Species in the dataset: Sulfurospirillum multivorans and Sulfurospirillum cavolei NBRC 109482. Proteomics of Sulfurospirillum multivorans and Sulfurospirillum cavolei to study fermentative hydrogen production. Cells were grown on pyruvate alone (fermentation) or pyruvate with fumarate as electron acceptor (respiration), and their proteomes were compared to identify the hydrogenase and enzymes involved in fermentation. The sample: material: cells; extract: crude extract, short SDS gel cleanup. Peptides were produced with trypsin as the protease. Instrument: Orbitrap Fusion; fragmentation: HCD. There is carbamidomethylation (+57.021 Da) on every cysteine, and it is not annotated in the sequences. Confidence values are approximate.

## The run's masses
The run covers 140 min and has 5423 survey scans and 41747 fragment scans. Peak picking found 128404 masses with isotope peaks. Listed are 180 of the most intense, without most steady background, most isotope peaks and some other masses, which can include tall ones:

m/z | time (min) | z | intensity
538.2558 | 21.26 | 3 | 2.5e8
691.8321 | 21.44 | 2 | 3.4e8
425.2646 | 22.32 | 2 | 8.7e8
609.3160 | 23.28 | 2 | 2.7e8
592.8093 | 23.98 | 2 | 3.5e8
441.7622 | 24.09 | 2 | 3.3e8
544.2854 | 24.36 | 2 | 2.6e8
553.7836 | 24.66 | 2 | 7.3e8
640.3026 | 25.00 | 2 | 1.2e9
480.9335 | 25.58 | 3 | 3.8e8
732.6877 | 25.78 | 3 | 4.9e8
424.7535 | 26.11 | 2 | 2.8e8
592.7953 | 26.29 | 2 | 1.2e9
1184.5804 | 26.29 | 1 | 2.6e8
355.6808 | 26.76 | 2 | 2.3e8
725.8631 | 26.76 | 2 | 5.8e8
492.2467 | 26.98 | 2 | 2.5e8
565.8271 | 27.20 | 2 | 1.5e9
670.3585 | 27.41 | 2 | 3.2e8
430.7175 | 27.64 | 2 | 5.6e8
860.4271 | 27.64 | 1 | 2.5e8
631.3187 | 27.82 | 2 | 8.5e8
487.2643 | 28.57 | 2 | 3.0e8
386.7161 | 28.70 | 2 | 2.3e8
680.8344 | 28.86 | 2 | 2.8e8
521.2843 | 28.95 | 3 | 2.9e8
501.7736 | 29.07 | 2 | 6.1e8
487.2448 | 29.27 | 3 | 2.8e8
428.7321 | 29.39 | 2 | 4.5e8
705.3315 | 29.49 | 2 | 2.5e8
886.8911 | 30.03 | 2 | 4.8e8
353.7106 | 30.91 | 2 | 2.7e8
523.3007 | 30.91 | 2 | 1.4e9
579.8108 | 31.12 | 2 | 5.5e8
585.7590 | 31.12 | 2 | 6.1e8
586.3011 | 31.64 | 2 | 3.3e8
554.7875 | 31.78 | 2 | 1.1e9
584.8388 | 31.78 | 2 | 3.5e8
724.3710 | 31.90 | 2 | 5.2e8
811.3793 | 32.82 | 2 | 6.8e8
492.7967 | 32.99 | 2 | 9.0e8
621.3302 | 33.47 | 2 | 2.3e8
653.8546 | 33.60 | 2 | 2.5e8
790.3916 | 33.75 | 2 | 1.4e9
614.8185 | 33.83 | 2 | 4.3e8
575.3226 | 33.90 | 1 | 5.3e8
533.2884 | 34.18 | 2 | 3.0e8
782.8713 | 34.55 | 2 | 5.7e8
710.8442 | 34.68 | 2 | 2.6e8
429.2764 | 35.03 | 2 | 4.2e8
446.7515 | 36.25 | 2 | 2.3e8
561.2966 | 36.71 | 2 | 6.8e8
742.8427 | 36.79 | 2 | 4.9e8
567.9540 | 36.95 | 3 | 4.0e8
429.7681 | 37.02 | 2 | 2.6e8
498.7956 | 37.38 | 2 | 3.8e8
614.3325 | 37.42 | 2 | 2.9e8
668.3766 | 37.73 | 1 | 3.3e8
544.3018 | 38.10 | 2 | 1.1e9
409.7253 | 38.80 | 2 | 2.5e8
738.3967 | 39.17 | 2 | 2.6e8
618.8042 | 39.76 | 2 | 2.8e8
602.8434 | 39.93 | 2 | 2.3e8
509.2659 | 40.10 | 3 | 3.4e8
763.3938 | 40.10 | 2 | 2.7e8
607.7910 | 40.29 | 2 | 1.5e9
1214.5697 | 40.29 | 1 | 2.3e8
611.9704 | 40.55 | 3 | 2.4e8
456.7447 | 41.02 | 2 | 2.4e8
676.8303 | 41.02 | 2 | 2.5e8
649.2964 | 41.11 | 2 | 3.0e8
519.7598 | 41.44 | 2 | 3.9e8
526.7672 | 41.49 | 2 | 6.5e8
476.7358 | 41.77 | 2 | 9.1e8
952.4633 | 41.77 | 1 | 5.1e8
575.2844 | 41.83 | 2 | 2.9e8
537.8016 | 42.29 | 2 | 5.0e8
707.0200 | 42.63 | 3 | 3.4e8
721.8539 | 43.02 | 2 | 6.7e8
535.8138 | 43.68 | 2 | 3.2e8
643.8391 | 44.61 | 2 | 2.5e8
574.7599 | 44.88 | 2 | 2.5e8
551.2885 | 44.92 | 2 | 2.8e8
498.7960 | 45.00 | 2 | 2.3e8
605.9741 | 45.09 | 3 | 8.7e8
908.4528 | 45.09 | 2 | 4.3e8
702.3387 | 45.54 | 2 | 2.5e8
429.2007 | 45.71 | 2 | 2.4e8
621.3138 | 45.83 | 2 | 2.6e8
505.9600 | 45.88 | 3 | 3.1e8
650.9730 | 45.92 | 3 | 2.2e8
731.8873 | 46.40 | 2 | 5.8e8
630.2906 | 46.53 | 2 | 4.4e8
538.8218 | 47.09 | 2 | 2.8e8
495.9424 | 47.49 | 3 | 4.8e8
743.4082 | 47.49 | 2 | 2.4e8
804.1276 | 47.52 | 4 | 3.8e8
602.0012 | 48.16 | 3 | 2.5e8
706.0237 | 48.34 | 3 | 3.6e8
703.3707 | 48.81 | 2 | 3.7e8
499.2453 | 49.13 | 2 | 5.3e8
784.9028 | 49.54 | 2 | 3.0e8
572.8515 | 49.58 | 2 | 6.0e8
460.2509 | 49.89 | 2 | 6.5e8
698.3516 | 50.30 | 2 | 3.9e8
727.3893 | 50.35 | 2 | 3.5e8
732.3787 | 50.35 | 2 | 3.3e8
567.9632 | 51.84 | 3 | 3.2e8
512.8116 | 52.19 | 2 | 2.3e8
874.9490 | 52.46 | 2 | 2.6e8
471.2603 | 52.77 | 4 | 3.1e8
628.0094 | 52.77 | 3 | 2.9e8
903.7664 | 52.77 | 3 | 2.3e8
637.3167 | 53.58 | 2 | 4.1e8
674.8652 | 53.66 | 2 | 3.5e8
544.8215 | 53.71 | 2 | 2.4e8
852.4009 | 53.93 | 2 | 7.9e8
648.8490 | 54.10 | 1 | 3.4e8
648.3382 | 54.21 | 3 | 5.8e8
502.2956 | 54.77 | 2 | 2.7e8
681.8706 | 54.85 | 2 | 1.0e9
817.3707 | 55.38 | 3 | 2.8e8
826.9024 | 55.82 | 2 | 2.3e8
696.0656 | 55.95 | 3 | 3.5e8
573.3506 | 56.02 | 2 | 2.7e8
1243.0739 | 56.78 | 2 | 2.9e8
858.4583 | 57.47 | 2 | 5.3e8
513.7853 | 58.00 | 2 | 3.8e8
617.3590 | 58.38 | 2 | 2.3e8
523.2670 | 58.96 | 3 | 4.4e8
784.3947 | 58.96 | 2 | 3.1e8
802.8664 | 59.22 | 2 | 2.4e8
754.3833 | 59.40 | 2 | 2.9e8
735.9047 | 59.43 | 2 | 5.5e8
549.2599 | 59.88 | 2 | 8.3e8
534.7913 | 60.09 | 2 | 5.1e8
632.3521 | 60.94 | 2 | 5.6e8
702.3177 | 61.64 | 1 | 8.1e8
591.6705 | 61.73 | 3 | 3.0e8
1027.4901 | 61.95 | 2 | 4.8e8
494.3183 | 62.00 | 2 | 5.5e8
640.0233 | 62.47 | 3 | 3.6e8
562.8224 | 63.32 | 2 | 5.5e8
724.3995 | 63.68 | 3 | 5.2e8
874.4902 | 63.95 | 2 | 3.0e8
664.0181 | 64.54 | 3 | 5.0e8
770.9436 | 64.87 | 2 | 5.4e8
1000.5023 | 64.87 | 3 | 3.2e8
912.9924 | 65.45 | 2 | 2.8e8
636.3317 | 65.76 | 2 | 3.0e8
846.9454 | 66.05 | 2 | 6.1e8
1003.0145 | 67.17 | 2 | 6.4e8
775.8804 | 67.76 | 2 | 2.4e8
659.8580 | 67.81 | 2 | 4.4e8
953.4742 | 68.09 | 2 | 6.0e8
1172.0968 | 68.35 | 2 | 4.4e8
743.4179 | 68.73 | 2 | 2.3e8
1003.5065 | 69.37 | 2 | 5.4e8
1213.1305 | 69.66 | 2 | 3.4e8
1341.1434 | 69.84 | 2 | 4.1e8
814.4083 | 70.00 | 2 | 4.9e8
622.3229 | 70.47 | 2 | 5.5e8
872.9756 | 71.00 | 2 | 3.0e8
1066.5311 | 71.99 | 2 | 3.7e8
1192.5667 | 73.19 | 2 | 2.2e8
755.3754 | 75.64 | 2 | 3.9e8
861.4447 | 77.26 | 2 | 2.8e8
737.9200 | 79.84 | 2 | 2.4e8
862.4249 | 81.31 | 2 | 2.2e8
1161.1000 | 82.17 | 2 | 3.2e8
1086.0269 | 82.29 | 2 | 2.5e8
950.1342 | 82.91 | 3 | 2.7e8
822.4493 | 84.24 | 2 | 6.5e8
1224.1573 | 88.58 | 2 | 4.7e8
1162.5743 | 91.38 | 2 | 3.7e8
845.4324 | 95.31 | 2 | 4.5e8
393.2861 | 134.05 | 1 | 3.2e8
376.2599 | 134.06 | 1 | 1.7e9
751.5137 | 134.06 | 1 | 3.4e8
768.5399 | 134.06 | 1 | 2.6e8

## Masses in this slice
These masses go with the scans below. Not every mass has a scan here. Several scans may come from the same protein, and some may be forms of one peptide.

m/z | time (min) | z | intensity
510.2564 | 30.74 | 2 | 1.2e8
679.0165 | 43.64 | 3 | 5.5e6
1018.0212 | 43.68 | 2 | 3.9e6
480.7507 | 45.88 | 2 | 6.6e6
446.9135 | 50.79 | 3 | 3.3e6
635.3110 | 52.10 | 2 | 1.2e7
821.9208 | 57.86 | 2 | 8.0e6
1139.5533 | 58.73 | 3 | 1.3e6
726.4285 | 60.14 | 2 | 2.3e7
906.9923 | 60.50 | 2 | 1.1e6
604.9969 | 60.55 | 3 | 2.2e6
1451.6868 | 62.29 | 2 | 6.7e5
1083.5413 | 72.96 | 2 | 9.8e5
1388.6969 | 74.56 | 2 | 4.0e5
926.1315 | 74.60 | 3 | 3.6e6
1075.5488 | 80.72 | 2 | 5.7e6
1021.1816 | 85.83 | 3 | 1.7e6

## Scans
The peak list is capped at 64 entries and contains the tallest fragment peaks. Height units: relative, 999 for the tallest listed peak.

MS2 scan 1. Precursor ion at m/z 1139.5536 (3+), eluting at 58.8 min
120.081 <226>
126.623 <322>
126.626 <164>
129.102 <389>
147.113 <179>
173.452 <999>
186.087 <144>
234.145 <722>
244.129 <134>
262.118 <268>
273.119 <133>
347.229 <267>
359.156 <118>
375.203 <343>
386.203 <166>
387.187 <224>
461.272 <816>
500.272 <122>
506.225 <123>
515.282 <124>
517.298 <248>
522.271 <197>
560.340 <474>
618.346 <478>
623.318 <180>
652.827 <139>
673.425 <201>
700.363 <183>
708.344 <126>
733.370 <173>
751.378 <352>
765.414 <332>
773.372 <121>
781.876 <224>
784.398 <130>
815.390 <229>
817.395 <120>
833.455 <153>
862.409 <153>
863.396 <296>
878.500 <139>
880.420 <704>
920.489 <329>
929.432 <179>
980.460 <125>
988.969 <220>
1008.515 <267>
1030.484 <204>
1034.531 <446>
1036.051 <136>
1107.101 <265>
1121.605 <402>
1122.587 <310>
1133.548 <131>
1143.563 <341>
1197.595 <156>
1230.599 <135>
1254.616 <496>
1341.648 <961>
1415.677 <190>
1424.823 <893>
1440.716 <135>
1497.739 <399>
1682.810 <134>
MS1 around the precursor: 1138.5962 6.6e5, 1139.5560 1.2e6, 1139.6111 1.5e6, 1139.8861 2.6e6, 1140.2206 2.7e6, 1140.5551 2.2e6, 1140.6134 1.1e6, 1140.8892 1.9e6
Labelled peaks:
  147.11 y1 +K
  234.15 y2 +S
  347.23 y3 +I
  461.27 y4 +N
  560.34 y5 +V
  673.43 y6 +I
  833.46 y7 +C
  920.49 y8 +S
  1034.53 y9 +N
  1197.60 y10 +Y
  1254.62 y11 +G
  1341.65 y12 +S
  1440.72 y13 +V
  1497.74 y14 +G
  1682.81 y16 +GQ
  387.19 b4
  515.28 b5 +K
  700.36 b8 +GGA
  815.39 b9 +D
  929.43 b10 +N
  1030.48 b11 +T
  1143.56 b12 +L
  1230.60 b13 +S
  1415.68 b15 +GQ
  708.34 b15^2
  781.88 b16^2 +F
  817.40 b17^2 +A
  988.97 b21^2
  129.10 y1-18
  980.46 b21-17^2
  1133.55 parent-18^3
  186.09 GQ internal
  244.13 DK internal
  273.12 SGQ internal
  386.20 LSGQ internal
  120.08 imm(F)
Possible identities:
1. TGIDKGGADNTLSGQFATGQGVSGYNSCIVNISK | almost certain, 99%

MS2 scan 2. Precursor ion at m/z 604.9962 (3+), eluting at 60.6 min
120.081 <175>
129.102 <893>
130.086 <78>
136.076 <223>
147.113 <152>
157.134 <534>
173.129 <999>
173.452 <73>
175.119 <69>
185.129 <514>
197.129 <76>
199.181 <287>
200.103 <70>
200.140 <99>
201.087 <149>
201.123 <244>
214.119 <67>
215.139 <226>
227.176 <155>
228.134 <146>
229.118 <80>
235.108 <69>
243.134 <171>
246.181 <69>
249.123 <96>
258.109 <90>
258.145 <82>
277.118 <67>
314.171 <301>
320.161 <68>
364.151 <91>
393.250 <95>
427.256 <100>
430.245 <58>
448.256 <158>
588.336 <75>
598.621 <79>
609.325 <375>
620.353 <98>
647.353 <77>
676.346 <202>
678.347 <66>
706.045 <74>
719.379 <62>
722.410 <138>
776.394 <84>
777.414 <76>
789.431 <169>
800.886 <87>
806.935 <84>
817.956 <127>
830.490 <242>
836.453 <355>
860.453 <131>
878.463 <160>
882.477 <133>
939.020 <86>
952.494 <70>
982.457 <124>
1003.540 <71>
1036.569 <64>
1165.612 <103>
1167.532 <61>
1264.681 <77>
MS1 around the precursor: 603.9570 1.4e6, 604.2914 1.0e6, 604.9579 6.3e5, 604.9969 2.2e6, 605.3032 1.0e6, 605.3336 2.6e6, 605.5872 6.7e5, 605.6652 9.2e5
Labelled peaks:
  147.11 y1 +K
  246.18 y2 +V
  393.25 y3 +F
  197.13 y3^2
  609.33 y5 +SE
  722.41 y6 +I
  836.45 y7 +N
  1036.57 y9 +TV
  1165.61 y10 +E
  1264.68 y11 +V
  806.94 y14^2 +GYK
  201.12 b2 +SL
  258.15 b3 +G
  777.41 b7
  878.46 b8 +T
  129.10 y1-18
  130.09 y1-17
  860.45 b8-18
  173.13 a2
  364.15 SEF internal
  448.26 GYKV internal
  120.08 imm(F)
  136.08 imm(Y)
Possible identities:
1. SLGYKVETVNISEFVK | almost certain, 99%

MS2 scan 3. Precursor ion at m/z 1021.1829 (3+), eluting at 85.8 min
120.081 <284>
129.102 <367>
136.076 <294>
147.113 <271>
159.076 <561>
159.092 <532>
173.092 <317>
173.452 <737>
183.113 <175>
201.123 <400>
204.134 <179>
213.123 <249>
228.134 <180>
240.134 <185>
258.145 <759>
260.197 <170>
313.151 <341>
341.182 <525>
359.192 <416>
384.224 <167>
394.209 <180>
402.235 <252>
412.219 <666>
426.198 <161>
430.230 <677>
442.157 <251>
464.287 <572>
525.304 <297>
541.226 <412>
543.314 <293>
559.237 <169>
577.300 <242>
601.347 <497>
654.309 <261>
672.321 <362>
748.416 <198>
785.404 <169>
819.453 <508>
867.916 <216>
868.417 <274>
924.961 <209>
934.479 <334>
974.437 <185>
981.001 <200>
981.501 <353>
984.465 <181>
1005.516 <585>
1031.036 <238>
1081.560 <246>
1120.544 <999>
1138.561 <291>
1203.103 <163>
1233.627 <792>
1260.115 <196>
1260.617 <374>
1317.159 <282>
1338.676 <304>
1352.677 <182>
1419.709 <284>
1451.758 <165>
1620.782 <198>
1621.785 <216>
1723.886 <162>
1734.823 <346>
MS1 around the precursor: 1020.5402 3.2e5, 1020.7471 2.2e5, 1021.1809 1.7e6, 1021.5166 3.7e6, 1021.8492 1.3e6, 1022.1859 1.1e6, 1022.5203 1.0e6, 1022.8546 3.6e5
Labelled peaks:
  147.11 y1 +K
  260.20 y2 +I
  204.13 y3^2 +F
  464.29 y4 +G
  601.35 y5 +H
  748.42 y6 +F
  819.45 y7 +A
  934.48 y8 +D
  1005.52 y9 +A
  1120.54 y10 +D
  1233.63 y11 +L
  1419.71 y12 +W
  1620.78 y14 +SN
  1734.82 y15 +N
  867.92 y15^2
  981.00 y17^2 +LI
  1260.12 y22^2
  159.08 b2 +TG
  258.15 b3 +V
  359.19 b4 +T
  430.23 b5 +A
  543.31 b6 +L
  129.10 y1-18
  240.13 b3-18
  341.18 b4-18
  412.22 b5-18
  525.30 b6-18
  984.47 b10-18
  402.24 a5
  173.09 TA internal
  183.11 VT-18 internal
  201.12 VT internal
  228.13 IN internal
  120.08 imm(F)
  159.09 imm(W)
  868.42 y15^2 iso1
  981.50 y17^2 iso1
  1260.62 y22^2 iso1
  1621.79 y14 iso1
Possible identities:
1. TGVTALDDQTVLINSNWLDADAFHGFIK | almost certain, 99%

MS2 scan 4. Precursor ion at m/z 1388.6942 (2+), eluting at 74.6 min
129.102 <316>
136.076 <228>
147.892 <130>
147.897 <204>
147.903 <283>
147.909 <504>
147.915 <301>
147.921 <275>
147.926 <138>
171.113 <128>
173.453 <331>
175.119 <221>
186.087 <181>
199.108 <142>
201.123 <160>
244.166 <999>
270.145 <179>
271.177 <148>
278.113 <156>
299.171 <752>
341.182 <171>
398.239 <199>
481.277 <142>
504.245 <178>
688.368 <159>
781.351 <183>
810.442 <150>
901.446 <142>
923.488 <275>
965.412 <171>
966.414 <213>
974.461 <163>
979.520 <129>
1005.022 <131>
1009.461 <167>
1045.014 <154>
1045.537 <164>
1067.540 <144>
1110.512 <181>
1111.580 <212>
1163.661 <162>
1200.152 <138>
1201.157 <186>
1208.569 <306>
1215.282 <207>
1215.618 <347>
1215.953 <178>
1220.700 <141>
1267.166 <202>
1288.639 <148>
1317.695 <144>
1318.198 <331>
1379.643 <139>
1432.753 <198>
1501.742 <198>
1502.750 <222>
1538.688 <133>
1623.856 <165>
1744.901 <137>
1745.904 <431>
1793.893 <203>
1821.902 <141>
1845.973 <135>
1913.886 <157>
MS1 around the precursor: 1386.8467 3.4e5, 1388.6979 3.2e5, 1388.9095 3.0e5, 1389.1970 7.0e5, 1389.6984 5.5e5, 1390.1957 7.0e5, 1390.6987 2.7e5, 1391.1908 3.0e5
Labelled peaks:
  244.17 y2 +PK
  974.46 y9
  1208.57 y11 +PH
  1744.90 y17
  186.09 b2 +NA
  299.17 b3 +L
  398.24 b4 +V
  901.45 b8
  129.10 y1-18
  341.18 y3-18
  481.28 b5-18
  271.18 a3
Possible identities:
1. NALVTECLMPGVVALPHGAWSDVDPK | highly likely, 90%

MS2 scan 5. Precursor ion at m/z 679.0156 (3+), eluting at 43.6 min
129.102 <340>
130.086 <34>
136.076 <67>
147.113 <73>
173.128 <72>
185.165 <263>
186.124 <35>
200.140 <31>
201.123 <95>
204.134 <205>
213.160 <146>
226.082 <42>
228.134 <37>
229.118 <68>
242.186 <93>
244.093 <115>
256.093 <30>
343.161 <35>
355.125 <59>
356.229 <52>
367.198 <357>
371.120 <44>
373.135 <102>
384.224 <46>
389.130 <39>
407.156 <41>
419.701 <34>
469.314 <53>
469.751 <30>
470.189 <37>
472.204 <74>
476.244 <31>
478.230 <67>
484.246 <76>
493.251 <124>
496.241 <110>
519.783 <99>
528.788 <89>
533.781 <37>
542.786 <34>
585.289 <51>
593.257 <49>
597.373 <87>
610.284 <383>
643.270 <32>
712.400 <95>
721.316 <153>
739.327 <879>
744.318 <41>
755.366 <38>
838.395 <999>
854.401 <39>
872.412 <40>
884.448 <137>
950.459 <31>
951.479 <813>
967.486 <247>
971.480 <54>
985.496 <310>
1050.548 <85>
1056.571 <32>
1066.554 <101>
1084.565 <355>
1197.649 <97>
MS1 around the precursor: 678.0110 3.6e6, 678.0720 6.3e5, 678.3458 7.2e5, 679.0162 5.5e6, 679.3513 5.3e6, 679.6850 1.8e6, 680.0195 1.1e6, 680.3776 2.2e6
Labelled peaks:
  147.11 y1 +K
  204.13 y2 +G
  367.20 y3 +Y
  496.24 y4 +E
  610.28 y5 +N
  739.33 y6 +E
  838.40 y7 +V
  419.70 y7^2
  951.48 y8 +L
  476.24 y8^2
  1050.55 y9 +V
  242.19 b2 +IK
  356.23 b3 +N
  469.31 b4 +L
  597.37 b5 +Q
  712.40 b6 +D
  884.45 b8 +GD
  985.50 b9 +T
  493.25 b9^2
  1084.57 b10 +V
  542.79 b10^2
  1197.65 b11 +L
  129.10 y1-18
  130.09 y1-17
  186.12 y2-18
  478.23 y4-18
  593.26 y5-17
  721.32 y6-18
  967.49 b9-18
  484.25 b9-18^2
  1066.55 b10-18
  533.78 b10-18^2
  1056.57 a10
  173.13 TV-28 internal
  185.17 VL-28 internal
  200.14 NL-28 internal
  201.12 TV internal
  213.16 VL internal
  228.13 NL internal
  229.12 VE internal
  244.09 QD internal
  343.16 VEN internal
  355.13 ENE-18 internal
  373.14 ENE internal
  389.13 DGDT internal
  407.16 NEY internal
  472.20 VENE internal
  136.08 imm(Y)
Possible identities:
1. IKNLQDGDTVLVENEYGK | almost certain, 99%

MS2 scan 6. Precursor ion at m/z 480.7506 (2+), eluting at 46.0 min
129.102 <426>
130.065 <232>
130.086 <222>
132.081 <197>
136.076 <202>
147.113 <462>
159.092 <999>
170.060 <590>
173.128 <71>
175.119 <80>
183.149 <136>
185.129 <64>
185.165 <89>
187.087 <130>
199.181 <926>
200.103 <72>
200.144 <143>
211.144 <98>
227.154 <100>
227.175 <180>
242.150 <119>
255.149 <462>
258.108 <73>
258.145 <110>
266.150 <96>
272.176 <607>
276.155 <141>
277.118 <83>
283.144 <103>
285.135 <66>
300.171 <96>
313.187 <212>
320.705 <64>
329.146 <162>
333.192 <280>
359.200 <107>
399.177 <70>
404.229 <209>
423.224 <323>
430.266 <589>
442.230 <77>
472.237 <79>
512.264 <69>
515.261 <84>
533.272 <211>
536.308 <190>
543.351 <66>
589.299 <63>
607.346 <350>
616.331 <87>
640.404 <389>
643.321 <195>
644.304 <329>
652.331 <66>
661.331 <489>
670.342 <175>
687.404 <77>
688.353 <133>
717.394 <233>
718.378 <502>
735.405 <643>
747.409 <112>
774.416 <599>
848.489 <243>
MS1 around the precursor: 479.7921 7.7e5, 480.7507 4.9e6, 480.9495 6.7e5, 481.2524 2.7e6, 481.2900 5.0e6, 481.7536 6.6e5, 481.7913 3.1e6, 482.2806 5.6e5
Labelled peaks:
  147.11 y1 +K
  333.19 y2 +W
  404.23 y3 +A
  533.27 y4 +E
  661.33 y5 +Q
  774.42 y6 +L
  300.17 b2 +WL
  129.10 y1-18
  130.09 y1-17
  515.26 y4-18
  643.32 y5-18
  644.30 y5-17
  272.18 a2
  472.24 parent-17^2
  329.15 QEA internal
  442.23 LQEA internal
  159.09 imm(W)
Possible identities:
1. WLQEAWK | almost certain, 99%
Probable co-eluting peptide: IIQALFEK (2+), giving b2 227.18, y2 276.16, y3 423.22, y4 536.31, y5 607.35, y6 735.41, y7 848.49

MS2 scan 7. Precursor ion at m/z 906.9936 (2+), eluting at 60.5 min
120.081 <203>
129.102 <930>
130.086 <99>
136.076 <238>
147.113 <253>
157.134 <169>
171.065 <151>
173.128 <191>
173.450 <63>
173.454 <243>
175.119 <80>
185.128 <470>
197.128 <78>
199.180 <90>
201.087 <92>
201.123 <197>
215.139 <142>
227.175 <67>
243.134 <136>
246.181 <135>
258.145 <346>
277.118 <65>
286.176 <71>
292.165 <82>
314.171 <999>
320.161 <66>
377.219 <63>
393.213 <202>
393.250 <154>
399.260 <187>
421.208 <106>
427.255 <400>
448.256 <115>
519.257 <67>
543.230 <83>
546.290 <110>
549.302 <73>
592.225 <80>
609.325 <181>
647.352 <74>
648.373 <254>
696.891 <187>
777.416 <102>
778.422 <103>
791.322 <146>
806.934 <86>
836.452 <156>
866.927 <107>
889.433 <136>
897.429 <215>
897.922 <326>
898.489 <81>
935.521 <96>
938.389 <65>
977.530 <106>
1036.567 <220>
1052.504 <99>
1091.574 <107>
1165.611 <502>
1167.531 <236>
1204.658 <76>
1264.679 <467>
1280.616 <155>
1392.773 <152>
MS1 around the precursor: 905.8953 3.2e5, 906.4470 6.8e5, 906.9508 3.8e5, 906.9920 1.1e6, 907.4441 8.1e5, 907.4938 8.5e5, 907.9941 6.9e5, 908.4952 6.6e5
The same neutral mass as scan 2, in a different charge state and at about the same time. Recurring here: that scan's y2, y3, y5, y7, y9, y10, y11 and y14^2.
Labelled peaks:
  147.11 y1 +K
  246.18 y2 +V
  393.25 y3 +F
  609.33 y5 +SE
  836.45 y7 +NI
  935.52 y8 +V
  1036.57 y9 +T
  1165.61 y10 +E
  1264.68 y11 +V
  1392.77 y12 +K
  696.89 y12^2
  778.42 y13^2 +Y
  806.93 y14^2 +G
  201.12 b2 +SL
  258.15 b3 +G
  421.21 b4 +Y
  549.30 b5 +K
  648.37 b6 +V
  777.42 b7 +E
  977.53 b9 +TV
  1091.57 b10 +N
  546.29 b10^2
  1204.66 b11 +I
  129.10 y1-18
  130.09 y1-17
  173.13 a2
  393.21 a4
  277.12 EF internal
  292.17 YK internal
  448.26 GYKV internal
  120.08 imm(F)
  136.08 imm(Y)
Possible identities:
1. SLGYKVETVNISEFVK | almost certain, 99%

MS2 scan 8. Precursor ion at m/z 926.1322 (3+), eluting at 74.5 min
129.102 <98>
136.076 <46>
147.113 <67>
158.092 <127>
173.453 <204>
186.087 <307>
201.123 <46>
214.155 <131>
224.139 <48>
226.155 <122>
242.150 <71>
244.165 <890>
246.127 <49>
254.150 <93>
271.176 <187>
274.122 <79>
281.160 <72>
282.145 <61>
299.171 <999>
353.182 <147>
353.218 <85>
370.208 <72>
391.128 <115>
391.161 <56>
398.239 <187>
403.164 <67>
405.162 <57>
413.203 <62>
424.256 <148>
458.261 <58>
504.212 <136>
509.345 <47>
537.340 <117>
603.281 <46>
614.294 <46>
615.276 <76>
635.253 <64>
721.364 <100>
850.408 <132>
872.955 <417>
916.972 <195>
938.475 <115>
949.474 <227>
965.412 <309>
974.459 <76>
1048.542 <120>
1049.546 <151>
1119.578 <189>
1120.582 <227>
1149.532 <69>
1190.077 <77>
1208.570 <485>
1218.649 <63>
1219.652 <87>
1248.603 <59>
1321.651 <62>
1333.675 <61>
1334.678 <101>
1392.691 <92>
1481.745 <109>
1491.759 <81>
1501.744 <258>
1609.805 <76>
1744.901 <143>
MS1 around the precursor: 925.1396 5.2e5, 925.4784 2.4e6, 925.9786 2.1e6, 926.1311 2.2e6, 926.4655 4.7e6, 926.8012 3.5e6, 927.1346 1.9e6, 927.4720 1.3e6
Same neutral mass as scan 4, in a different charge state and at about the same time. Recurring here: scan 4's b2, b3, b4, y2, y9, y11 and y17.
Labelled peaks:
  147.11 y1 +K
  244.17 y2 +P
  458.26 y4 +VD
  974.46 y9
  1208.57 y11 +PH
  1321.65 y12 +L
  1392.69 y13 +A
  1491.76 y14 +V
  1744.90 y17 +PGV
  872.96 y17^2
  938.48 y18^2 +M
  1190.08 y22^2
  186.09 b2 +NA
  299.17 b3 +L
  398.24 b4 +V
  129.10 y1-18
  226.16 y2-18
  281.16 b3-18
  282.15 b3-17
  158.09 a2
  271.18 a3
  201.12 VT internal
  246.13 CL-28 internal
  254.15 PGV internal
  274.12 CL internal
  353.22 PGVV internal
  391.13 TEC internal
  403.16 ECL internal
  405.16 CLM internal
  424.26 PGVVA internal
  504.21 TECL internal
  537.34 PGVVAL internal
Possible identities:
1. NALVTECLMPGVVALPHGAWSDVDPK | almost certain, 99%

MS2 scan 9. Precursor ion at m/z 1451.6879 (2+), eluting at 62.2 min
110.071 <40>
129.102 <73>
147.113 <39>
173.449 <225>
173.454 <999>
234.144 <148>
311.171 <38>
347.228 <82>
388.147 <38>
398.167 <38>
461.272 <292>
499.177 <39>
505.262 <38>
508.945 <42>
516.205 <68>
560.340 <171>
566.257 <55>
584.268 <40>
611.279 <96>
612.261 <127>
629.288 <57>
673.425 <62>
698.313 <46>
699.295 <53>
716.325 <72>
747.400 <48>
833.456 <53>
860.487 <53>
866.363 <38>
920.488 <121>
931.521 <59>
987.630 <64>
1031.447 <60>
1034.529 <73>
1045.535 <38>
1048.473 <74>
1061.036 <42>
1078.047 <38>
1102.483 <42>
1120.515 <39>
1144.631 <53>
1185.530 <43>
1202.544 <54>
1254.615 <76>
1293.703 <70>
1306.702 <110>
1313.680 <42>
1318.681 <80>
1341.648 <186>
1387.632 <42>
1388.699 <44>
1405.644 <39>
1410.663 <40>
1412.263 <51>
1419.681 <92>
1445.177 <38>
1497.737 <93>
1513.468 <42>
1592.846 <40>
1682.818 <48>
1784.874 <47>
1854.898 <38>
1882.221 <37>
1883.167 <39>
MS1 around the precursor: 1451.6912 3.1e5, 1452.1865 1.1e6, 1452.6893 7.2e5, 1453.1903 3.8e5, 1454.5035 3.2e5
Against scan 1, the neutral mass is about 514.28 Da lighter. Recurring here: that scan's y6, y7, y8, y9, y11, y12, y14 and y16. Moved by the same mass: that scan's b11 to 516.21 (b6 here), b12 to 629.29 (b7 here), b13 to 716.33 (b8 here).
Labelled peaks:
  147.11 y1 +K
  234.14 y2 +S
  347.23 y3 +I
  461.27 y4 +N
  560.34 y5 +V
  673.43 y6 +I
  833.46 y7 +C
  920.49 y8 +S
  1034.53 y9 +N
  1254.62 y11 +GY
  1341.65 y12 +S
  1497.74 y14 +GV
  1682.82 y16 +GQ
  1854.90 y18 +AT
  516.21 b6
  629.29 b7 +L
  716.33 b8 +S
  1048.47 b11 +GQF
  1405.64 b15
  129.10 y1-18
  499.18 b6-17
  611.28 b7-18
  612.26 b7-17
  698.31 b8-18
  699.30 b8-17
  1031.45 b11-17
  1102.48 b12-17
  1202.54 b13-18
  1387.63 b15-18
Possible identities:
1. GGADNTLSGQFATGQGVSGYNSCIVNISK | almost certain, 99%

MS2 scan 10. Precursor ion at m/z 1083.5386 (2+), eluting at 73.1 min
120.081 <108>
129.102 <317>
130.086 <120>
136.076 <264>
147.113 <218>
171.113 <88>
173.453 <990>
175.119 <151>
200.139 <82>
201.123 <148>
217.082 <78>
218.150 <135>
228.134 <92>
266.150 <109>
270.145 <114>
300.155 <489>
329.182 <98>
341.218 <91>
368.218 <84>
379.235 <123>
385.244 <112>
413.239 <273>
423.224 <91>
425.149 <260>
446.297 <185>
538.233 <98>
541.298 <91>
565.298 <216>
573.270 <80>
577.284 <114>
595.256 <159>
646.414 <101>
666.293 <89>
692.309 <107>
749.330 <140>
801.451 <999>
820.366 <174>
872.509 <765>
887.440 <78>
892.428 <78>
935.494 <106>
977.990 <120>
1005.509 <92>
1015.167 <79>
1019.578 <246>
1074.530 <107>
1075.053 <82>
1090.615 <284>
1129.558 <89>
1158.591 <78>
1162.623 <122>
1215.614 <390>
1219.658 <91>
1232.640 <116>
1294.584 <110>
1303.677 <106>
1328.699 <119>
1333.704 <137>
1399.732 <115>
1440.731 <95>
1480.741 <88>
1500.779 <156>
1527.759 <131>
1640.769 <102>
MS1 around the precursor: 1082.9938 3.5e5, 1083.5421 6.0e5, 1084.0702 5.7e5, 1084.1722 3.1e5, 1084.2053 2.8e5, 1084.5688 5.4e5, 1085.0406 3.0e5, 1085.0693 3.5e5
Labelled peaks:
  147.11 y1 +K
  446.30 y4 +SLV
  646.41 y6 +SI
  872.51 y8 +PE
  1019.58 y9 +F
  1090.62 y10 +A
  1219.66 y11 +E
  1333.70 y12 +N
  1480.74 y13 +M(+15.99)
  1640.77 y14 +C
  171.11 b2 +IG
  300.16 b3 +E
  413.24 b4 +I
  1294.58 b11
  129.10 y1-18
  130.09 y1-17
  385.24 a4
  1074.53 parent-18^2
  120.08 imm(F)
Possible identities:
1. IGEILCM(+15.99)NEAFPESISLVK | highly likely, 90%
Probable co-eluting peptide: LVQAEVSHANILSIDTEEAK (2+), giving y2 218.15, b3 341.22, b5 541.30, y5 577.28, y6 692.31, y8 892.43, b9 935.49, y9 1005.51, b11 1162.62, y11 1232.64, y12 1303.68, y13 1440.73, y14 1527.76

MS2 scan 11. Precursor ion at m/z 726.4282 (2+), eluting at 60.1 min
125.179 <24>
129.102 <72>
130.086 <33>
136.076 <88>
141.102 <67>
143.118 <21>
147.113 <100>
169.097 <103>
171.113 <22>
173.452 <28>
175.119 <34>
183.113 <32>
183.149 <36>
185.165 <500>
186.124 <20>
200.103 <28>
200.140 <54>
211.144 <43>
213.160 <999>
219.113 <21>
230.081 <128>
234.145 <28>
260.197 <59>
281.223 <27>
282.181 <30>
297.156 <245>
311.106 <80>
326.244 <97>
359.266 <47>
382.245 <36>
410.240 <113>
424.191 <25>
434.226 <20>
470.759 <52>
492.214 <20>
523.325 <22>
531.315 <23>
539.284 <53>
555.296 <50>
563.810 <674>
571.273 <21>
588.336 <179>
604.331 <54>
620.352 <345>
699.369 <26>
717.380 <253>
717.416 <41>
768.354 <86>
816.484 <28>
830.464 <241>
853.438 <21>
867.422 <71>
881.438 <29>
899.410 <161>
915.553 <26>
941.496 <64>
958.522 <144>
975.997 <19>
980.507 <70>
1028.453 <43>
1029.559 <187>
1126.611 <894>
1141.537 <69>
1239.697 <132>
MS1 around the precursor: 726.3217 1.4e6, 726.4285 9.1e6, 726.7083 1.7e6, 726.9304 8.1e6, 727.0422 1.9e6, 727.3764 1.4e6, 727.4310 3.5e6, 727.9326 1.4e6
Labelled peaks:
  147.11 y1 +K
  260.20 y2 +L
  359.27 y3 +V
  531.32 y5 +GD
  588.34 y6 +G
  717.38 y7 +E
  830.46 y8 +I
  958.52 y9 +Q
  1029.56 y10 +A
  1126.61 y11 +P
  563.81 y11^2
  1239.70 y12 +L
  620.35 y12^2
  213.16 b2 +IV
  326.24 b3 +L
  129.10 y1-18
  130.09 y1-17
  699.37 y7-18
  941.50 y9-17
  470.76 y9-18^2
  555.30 y11-17^2
  185.17 a2
  141.10 PA-28 internal
  169.10 PA internal
  183.15 LP-28 internal
  200.10 AQ internal
  211.14 LP internal
  282.18 LPA internal
  297.16 PAQ internal
  410.24 LPAQ internal
  539.28 PAQIE internal
Possible identities:
1. IVLPAQIEGGDVLK | almost certain, 99%
Probable co-eluting peptide: YM(+15.99)IEPFYAMDR (2+), giving y1 175.12, b2 311.11, b3 424.19, y7 899.41, y8 1028.45, y9 1141.54

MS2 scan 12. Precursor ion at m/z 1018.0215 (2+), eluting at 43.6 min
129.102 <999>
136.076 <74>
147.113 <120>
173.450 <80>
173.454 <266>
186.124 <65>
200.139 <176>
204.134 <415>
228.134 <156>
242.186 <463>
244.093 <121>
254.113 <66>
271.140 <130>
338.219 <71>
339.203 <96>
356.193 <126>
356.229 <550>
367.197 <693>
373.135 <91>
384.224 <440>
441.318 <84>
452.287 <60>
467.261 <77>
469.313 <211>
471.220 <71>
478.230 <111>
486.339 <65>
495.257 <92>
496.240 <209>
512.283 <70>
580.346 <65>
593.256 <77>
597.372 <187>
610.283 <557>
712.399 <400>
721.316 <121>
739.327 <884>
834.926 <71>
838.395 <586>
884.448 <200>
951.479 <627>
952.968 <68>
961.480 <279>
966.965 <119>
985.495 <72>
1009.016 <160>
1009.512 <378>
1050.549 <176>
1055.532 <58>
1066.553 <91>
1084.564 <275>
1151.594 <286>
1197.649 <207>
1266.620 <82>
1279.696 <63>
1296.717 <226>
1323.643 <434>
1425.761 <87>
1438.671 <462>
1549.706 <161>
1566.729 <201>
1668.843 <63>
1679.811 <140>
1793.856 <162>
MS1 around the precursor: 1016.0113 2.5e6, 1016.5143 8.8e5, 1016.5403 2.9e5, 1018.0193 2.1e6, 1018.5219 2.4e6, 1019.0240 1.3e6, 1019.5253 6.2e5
Same neutral mass as scan 5, in a different charge state and at about the same time. The peaks in common include scan 5's y2, y3, y4, y5, y6, y7, y8 and y9.
Labelled peaks:
  147.11 y1 +K
  204.13 y2 +G
  367.20 y3 +Y
  496.24 y4 +E
  610.28 y5 +N
  739.33 y6 +E
  838.40 y7 +V
  951.48 y8 +L
  1050.55 y9 +V
  1151.59 y10 +T
  1266.62 y11 +D
  1323.64 y12 +G
  1438.67 y13 +D
  1566.73 y14 +Q
  1679.81 y15 +L
  1793.86 y16 +N
  961.48 y17^2 +K
  242.19 b2 +IK
  356.23 b3 +N
  469.31 b4 +L
  597.37 b5 +Q
  712.40 b6 +D
  884.45 b8 +GD
  985.50 b9 +T
  1084.56 b10 +V
  1197.65 b11 +L
  1296.72 b12 +V
  1425.76 b13 +E
  1668.84 b15 +NE
  834.93 b15^2
  129.10 y1-18
  186.12 y2-18
  478.23 y4-18
  593.26 y5-17
  721.32 y6-18
  1549.71 y14-17
  952.97 y17-17^2
  338.22 b3-18
  339.20 b3-17
  452.29 b4-17
  580.35 b5-17
  1066.55 b10-18
  1279.70 b12-17
  441.32 a4
  1009.02 parent-18^2
  1009.51 parent-17^2
  200.14 NL-28 internal
  228.13 NL internal
  244.09 QD internal
  356.19 NLQ internal
  373.14 ENE internal
  471.22 NLQD internal
  136.08 imm(Y)
Possible identities:
1. IKNLQDGDTVLVENEYGK | almost certain, 99%

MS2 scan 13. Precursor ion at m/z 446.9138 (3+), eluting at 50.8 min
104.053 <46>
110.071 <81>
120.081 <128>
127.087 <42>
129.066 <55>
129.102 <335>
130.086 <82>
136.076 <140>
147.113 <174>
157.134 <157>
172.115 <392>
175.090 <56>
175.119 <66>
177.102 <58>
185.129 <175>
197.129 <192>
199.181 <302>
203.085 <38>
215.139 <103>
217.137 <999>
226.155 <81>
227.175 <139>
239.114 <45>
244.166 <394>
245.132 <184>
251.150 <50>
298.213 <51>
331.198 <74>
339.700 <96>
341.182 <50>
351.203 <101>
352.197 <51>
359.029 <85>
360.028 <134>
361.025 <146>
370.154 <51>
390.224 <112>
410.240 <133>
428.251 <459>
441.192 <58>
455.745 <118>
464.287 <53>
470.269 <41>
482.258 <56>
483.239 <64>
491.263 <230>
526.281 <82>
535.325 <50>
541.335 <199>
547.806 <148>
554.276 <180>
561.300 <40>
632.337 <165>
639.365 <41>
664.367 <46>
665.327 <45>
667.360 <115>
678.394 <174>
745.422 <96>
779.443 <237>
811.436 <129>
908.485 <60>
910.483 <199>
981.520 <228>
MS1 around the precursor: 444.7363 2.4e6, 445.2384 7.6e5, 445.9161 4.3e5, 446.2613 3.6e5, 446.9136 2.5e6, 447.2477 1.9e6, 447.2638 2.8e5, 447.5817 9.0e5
Labelled peaks:
  147.11 y1 +K
  244.17 y2 +P
  331.20 y3 +S
  428.25 y4 +P
  541.34 y5 +L
  678.39 y6 +H
  339.70 y6^2
  779.44 y7 +T
  390.22 y7^2
  910.48 y8 +M
  455.75 y8^2
  981.52 y9 +A
  491.26 y9^2
  547.81 y10^2 +L
  245.13 b2 +ML
  129.10 y1-18
  130.09 y1-17
  226.16 y2-18
  410.24 y4-18
  482.26 y9-18^2
  217.14 a2
  157.13 LA-28 internal
  175.09 AM-28 internal
  185.13 LA internal
  199.18 LL-28 internal
  203.09 AM internal
  227.18 LL internal
  239.11 TH internal
  251.15 HL internal
  298.21 LLA internal
  352.20 THL internal
  370.15 MTH internal
  441.19 AMTH internal
  483.24 MTHL internal
  104.05 imm(M)
  110.07 imm(H)
Possible identities:
1. MLLAMTHLPSPK | almost certain, 99%
Probable co-eluting peptide: EIGTKFEALGFK (3+), giving y3 351.20, y4 464.29, y5 535.33, y6 664.37, y7 811.44

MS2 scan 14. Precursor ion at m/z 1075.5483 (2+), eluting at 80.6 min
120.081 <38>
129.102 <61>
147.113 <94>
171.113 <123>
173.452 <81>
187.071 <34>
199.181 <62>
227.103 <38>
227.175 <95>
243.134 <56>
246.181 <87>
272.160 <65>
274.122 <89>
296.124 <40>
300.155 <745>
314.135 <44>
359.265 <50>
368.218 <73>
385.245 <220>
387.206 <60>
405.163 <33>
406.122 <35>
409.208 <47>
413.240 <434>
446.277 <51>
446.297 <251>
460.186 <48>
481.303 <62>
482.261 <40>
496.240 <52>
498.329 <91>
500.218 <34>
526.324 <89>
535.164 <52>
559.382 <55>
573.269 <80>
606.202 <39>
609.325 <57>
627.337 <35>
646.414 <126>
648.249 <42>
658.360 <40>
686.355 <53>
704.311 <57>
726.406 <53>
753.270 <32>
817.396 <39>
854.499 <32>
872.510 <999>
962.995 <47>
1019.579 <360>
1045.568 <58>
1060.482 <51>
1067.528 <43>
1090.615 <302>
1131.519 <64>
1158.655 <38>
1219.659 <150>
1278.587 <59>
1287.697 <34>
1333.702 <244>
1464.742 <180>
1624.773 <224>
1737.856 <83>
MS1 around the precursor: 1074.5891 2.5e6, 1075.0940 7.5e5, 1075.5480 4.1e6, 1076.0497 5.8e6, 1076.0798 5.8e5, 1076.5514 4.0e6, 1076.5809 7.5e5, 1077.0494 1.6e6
Relative to scan 10, this peptide measures about 15.98 Da lighter. Shared peaks include scan 10's y1, y4, y6, y8, y9, y10, y11 and y12. Shifted by that mass: scan 10's b11 to 1278.59, y13 to 1464.74, y14 to 1624.77.
Labelled peaks:
  147.11 y1 +K
  246.18 y2 +V
  359.27 y3 +L
  446.30 y4 +S
  559.38 y5 +I
  646.41 y6 +S
  872.51 y8 +PE
  1019.58 y9 +F
  1090.62 y10 +A
  1219.66 y11 +E
  1333.70 y12 +N
  1464.74 y13 +M
  1624.77 y14 +C
  1737.86 y15 +L
  171.11 b2 +IG
  300.16 b3 +E
  413.24 b4 +I
  526.32 b5 +L
  686.36 b6 +C
  817.40 b7 +M
  1060.48 b9 +NE
  1131.52 b10 +A
  1278.59 b11 +F
  129.10 y1-18
  854.50 y8-18
  272.16 a3
  385.25 a4
  498.33 a5
  658.36 a6
  187.07 GE internal
  199.18 IL-28 internal
  227.10 PE internal
  227.18 IL internal
  243.13 EI internal
  274.12 LC internal
  296.12 PES-18 internal
  314.14 PES internal
  387.21 ILC internal
  405.16 LCM internal
  406.12 CMN internal
  535.16 CMNE internal
  627.34 PESISL internal
  120.08 imm(F)
Possible identities:
1. IGEILCMNEAFPESISLVK | almost certain, 99%

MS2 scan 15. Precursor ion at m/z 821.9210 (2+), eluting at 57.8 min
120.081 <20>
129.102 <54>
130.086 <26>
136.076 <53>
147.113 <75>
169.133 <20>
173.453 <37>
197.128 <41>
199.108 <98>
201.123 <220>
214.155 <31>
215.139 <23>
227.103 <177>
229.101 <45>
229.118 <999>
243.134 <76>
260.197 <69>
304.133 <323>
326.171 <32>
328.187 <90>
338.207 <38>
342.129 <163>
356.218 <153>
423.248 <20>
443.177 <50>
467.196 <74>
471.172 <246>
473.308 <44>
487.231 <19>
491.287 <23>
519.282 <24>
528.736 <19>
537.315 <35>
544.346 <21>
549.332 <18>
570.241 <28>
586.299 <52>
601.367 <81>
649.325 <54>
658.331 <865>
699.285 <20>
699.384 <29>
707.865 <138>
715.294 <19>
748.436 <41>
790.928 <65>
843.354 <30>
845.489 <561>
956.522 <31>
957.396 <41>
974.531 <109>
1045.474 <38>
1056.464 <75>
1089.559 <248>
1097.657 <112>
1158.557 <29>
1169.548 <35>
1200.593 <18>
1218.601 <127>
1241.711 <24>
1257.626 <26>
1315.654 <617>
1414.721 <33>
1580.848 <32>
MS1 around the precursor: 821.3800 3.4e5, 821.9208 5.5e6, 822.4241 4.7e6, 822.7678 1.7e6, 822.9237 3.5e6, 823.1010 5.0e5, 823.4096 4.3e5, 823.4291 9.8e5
Labelled peaks:
  147.11 y1 +K
  260.20 y2 +L
  473.31 y4 +NV
  544.35 y5 +A
  601.37 y6 +G
  748.44 y7 +F
  845.49 y8 +P
  423.25 y8^2
  974.53 y9 +E
  1089.56 y10 +D
  1218.60 y11 +E
  1315.65 y12 +P
  658.33 y12^2
  1414.72 y13 +V
  707.87 y13^2
  229.12 b2 +VE
  328.19 b3 +V
  129.10 y1-18
  130.09 y1-17
  956.52 y9-18
  1200.59 y11-18
  649.33 y12-18^2
  201.12 a2
  169.13 VP-28 internal
  197.13 VP internal
  199.11 PE-28 internal
  227.10 PE internal
  326.17 EVP internal
  342.13 PED internal
  471.17 PEDE internal
  487.23 PFGAN internal
  586.30 PFGANV internal
  715.29 PEDEPF internal
  120.08 imm(F)
Possible identities:
1. VEVPEDEPFGANVLK | almost certain, 99%
Probable co-eluting peptide: QINNQSSIPIIVLSCHSNLEAK (3+), giving y9 1045.47, y10 1158.56, y11 1257.63, y14 1580.85

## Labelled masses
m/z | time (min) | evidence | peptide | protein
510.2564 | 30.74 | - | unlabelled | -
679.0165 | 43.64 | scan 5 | IKNLQDGDTVLVENEYGK | Molybdopterin oxidoreductase, chain A (A0AA86AIZ4)
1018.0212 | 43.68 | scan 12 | IKNLQDGDTVLVENEYGK | Molybdopterin oxidoreductase, chain A (A0AA86AIZ4)
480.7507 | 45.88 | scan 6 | WLQEAWK | Molybdopterin oxidoreductase, chain A (A0AA86AIZ4)
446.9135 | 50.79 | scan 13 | MLLAMTHLPSPK | ddaH
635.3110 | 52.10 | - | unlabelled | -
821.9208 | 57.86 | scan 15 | VEVPEDEPFGANVLK | ddaH
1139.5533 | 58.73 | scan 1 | TGIDKGGADNTLSGQFATGQGVSGYNSCIVNISK | Molybdopterin oxidoreductase, chain A (A0AA86AIZ4)
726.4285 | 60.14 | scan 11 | IVLPAQIEGGDVLK | ddaH
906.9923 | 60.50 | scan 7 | SLGYKVETVNISEFVK | ddaH
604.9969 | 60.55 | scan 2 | SLGYKVETVNISEFVK | ddaH
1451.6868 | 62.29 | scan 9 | GGADNTLSGQFATGQGVSGYNSCIVNISK | Molybdopterin oxidoreductase, chain A (A0AA86AIZ4)
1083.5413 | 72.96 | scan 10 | IGEILCM(+15.99)NEAFPESISLVK | ddaH
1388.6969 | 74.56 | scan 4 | NALVTECLMPGVVALPHGAWSDVDPK | Molybdopterin oxidoreductase, chain A (A0AA86AIZ4)
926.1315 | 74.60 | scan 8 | NALVTECLMPGVVALPHGAWSDVDPK | Molybdopterin oxidoreductase, chain A (A0AA86AIZ4)
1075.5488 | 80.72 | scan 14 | IGEILCMNEAFPESISLVK | ddaH
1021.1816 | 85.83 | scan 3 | TGVTALDDQTVLINSNWLDADAFHGFIK | ddaH

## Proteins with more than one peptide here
- Scans 1, 4, 5, 6, 8, 9 and 12: 5 peptides of Molybdopterin oxidoreductase, chain A (SMUL_0274, A0AA86AIZ4). These scans cover residues 766-772, 784-801 and 805-864 of its 881 residues.
- Scans 2, 3, 7, 10, 11, 13, 14 and 15: 6 peptides of NG,NG-dimethylarginine dimethylaminohydrolase 1 (ddaH, A0AA86ALD0). These scans cover residues 1-12, 105-118 and 163-240 of its 256 residues.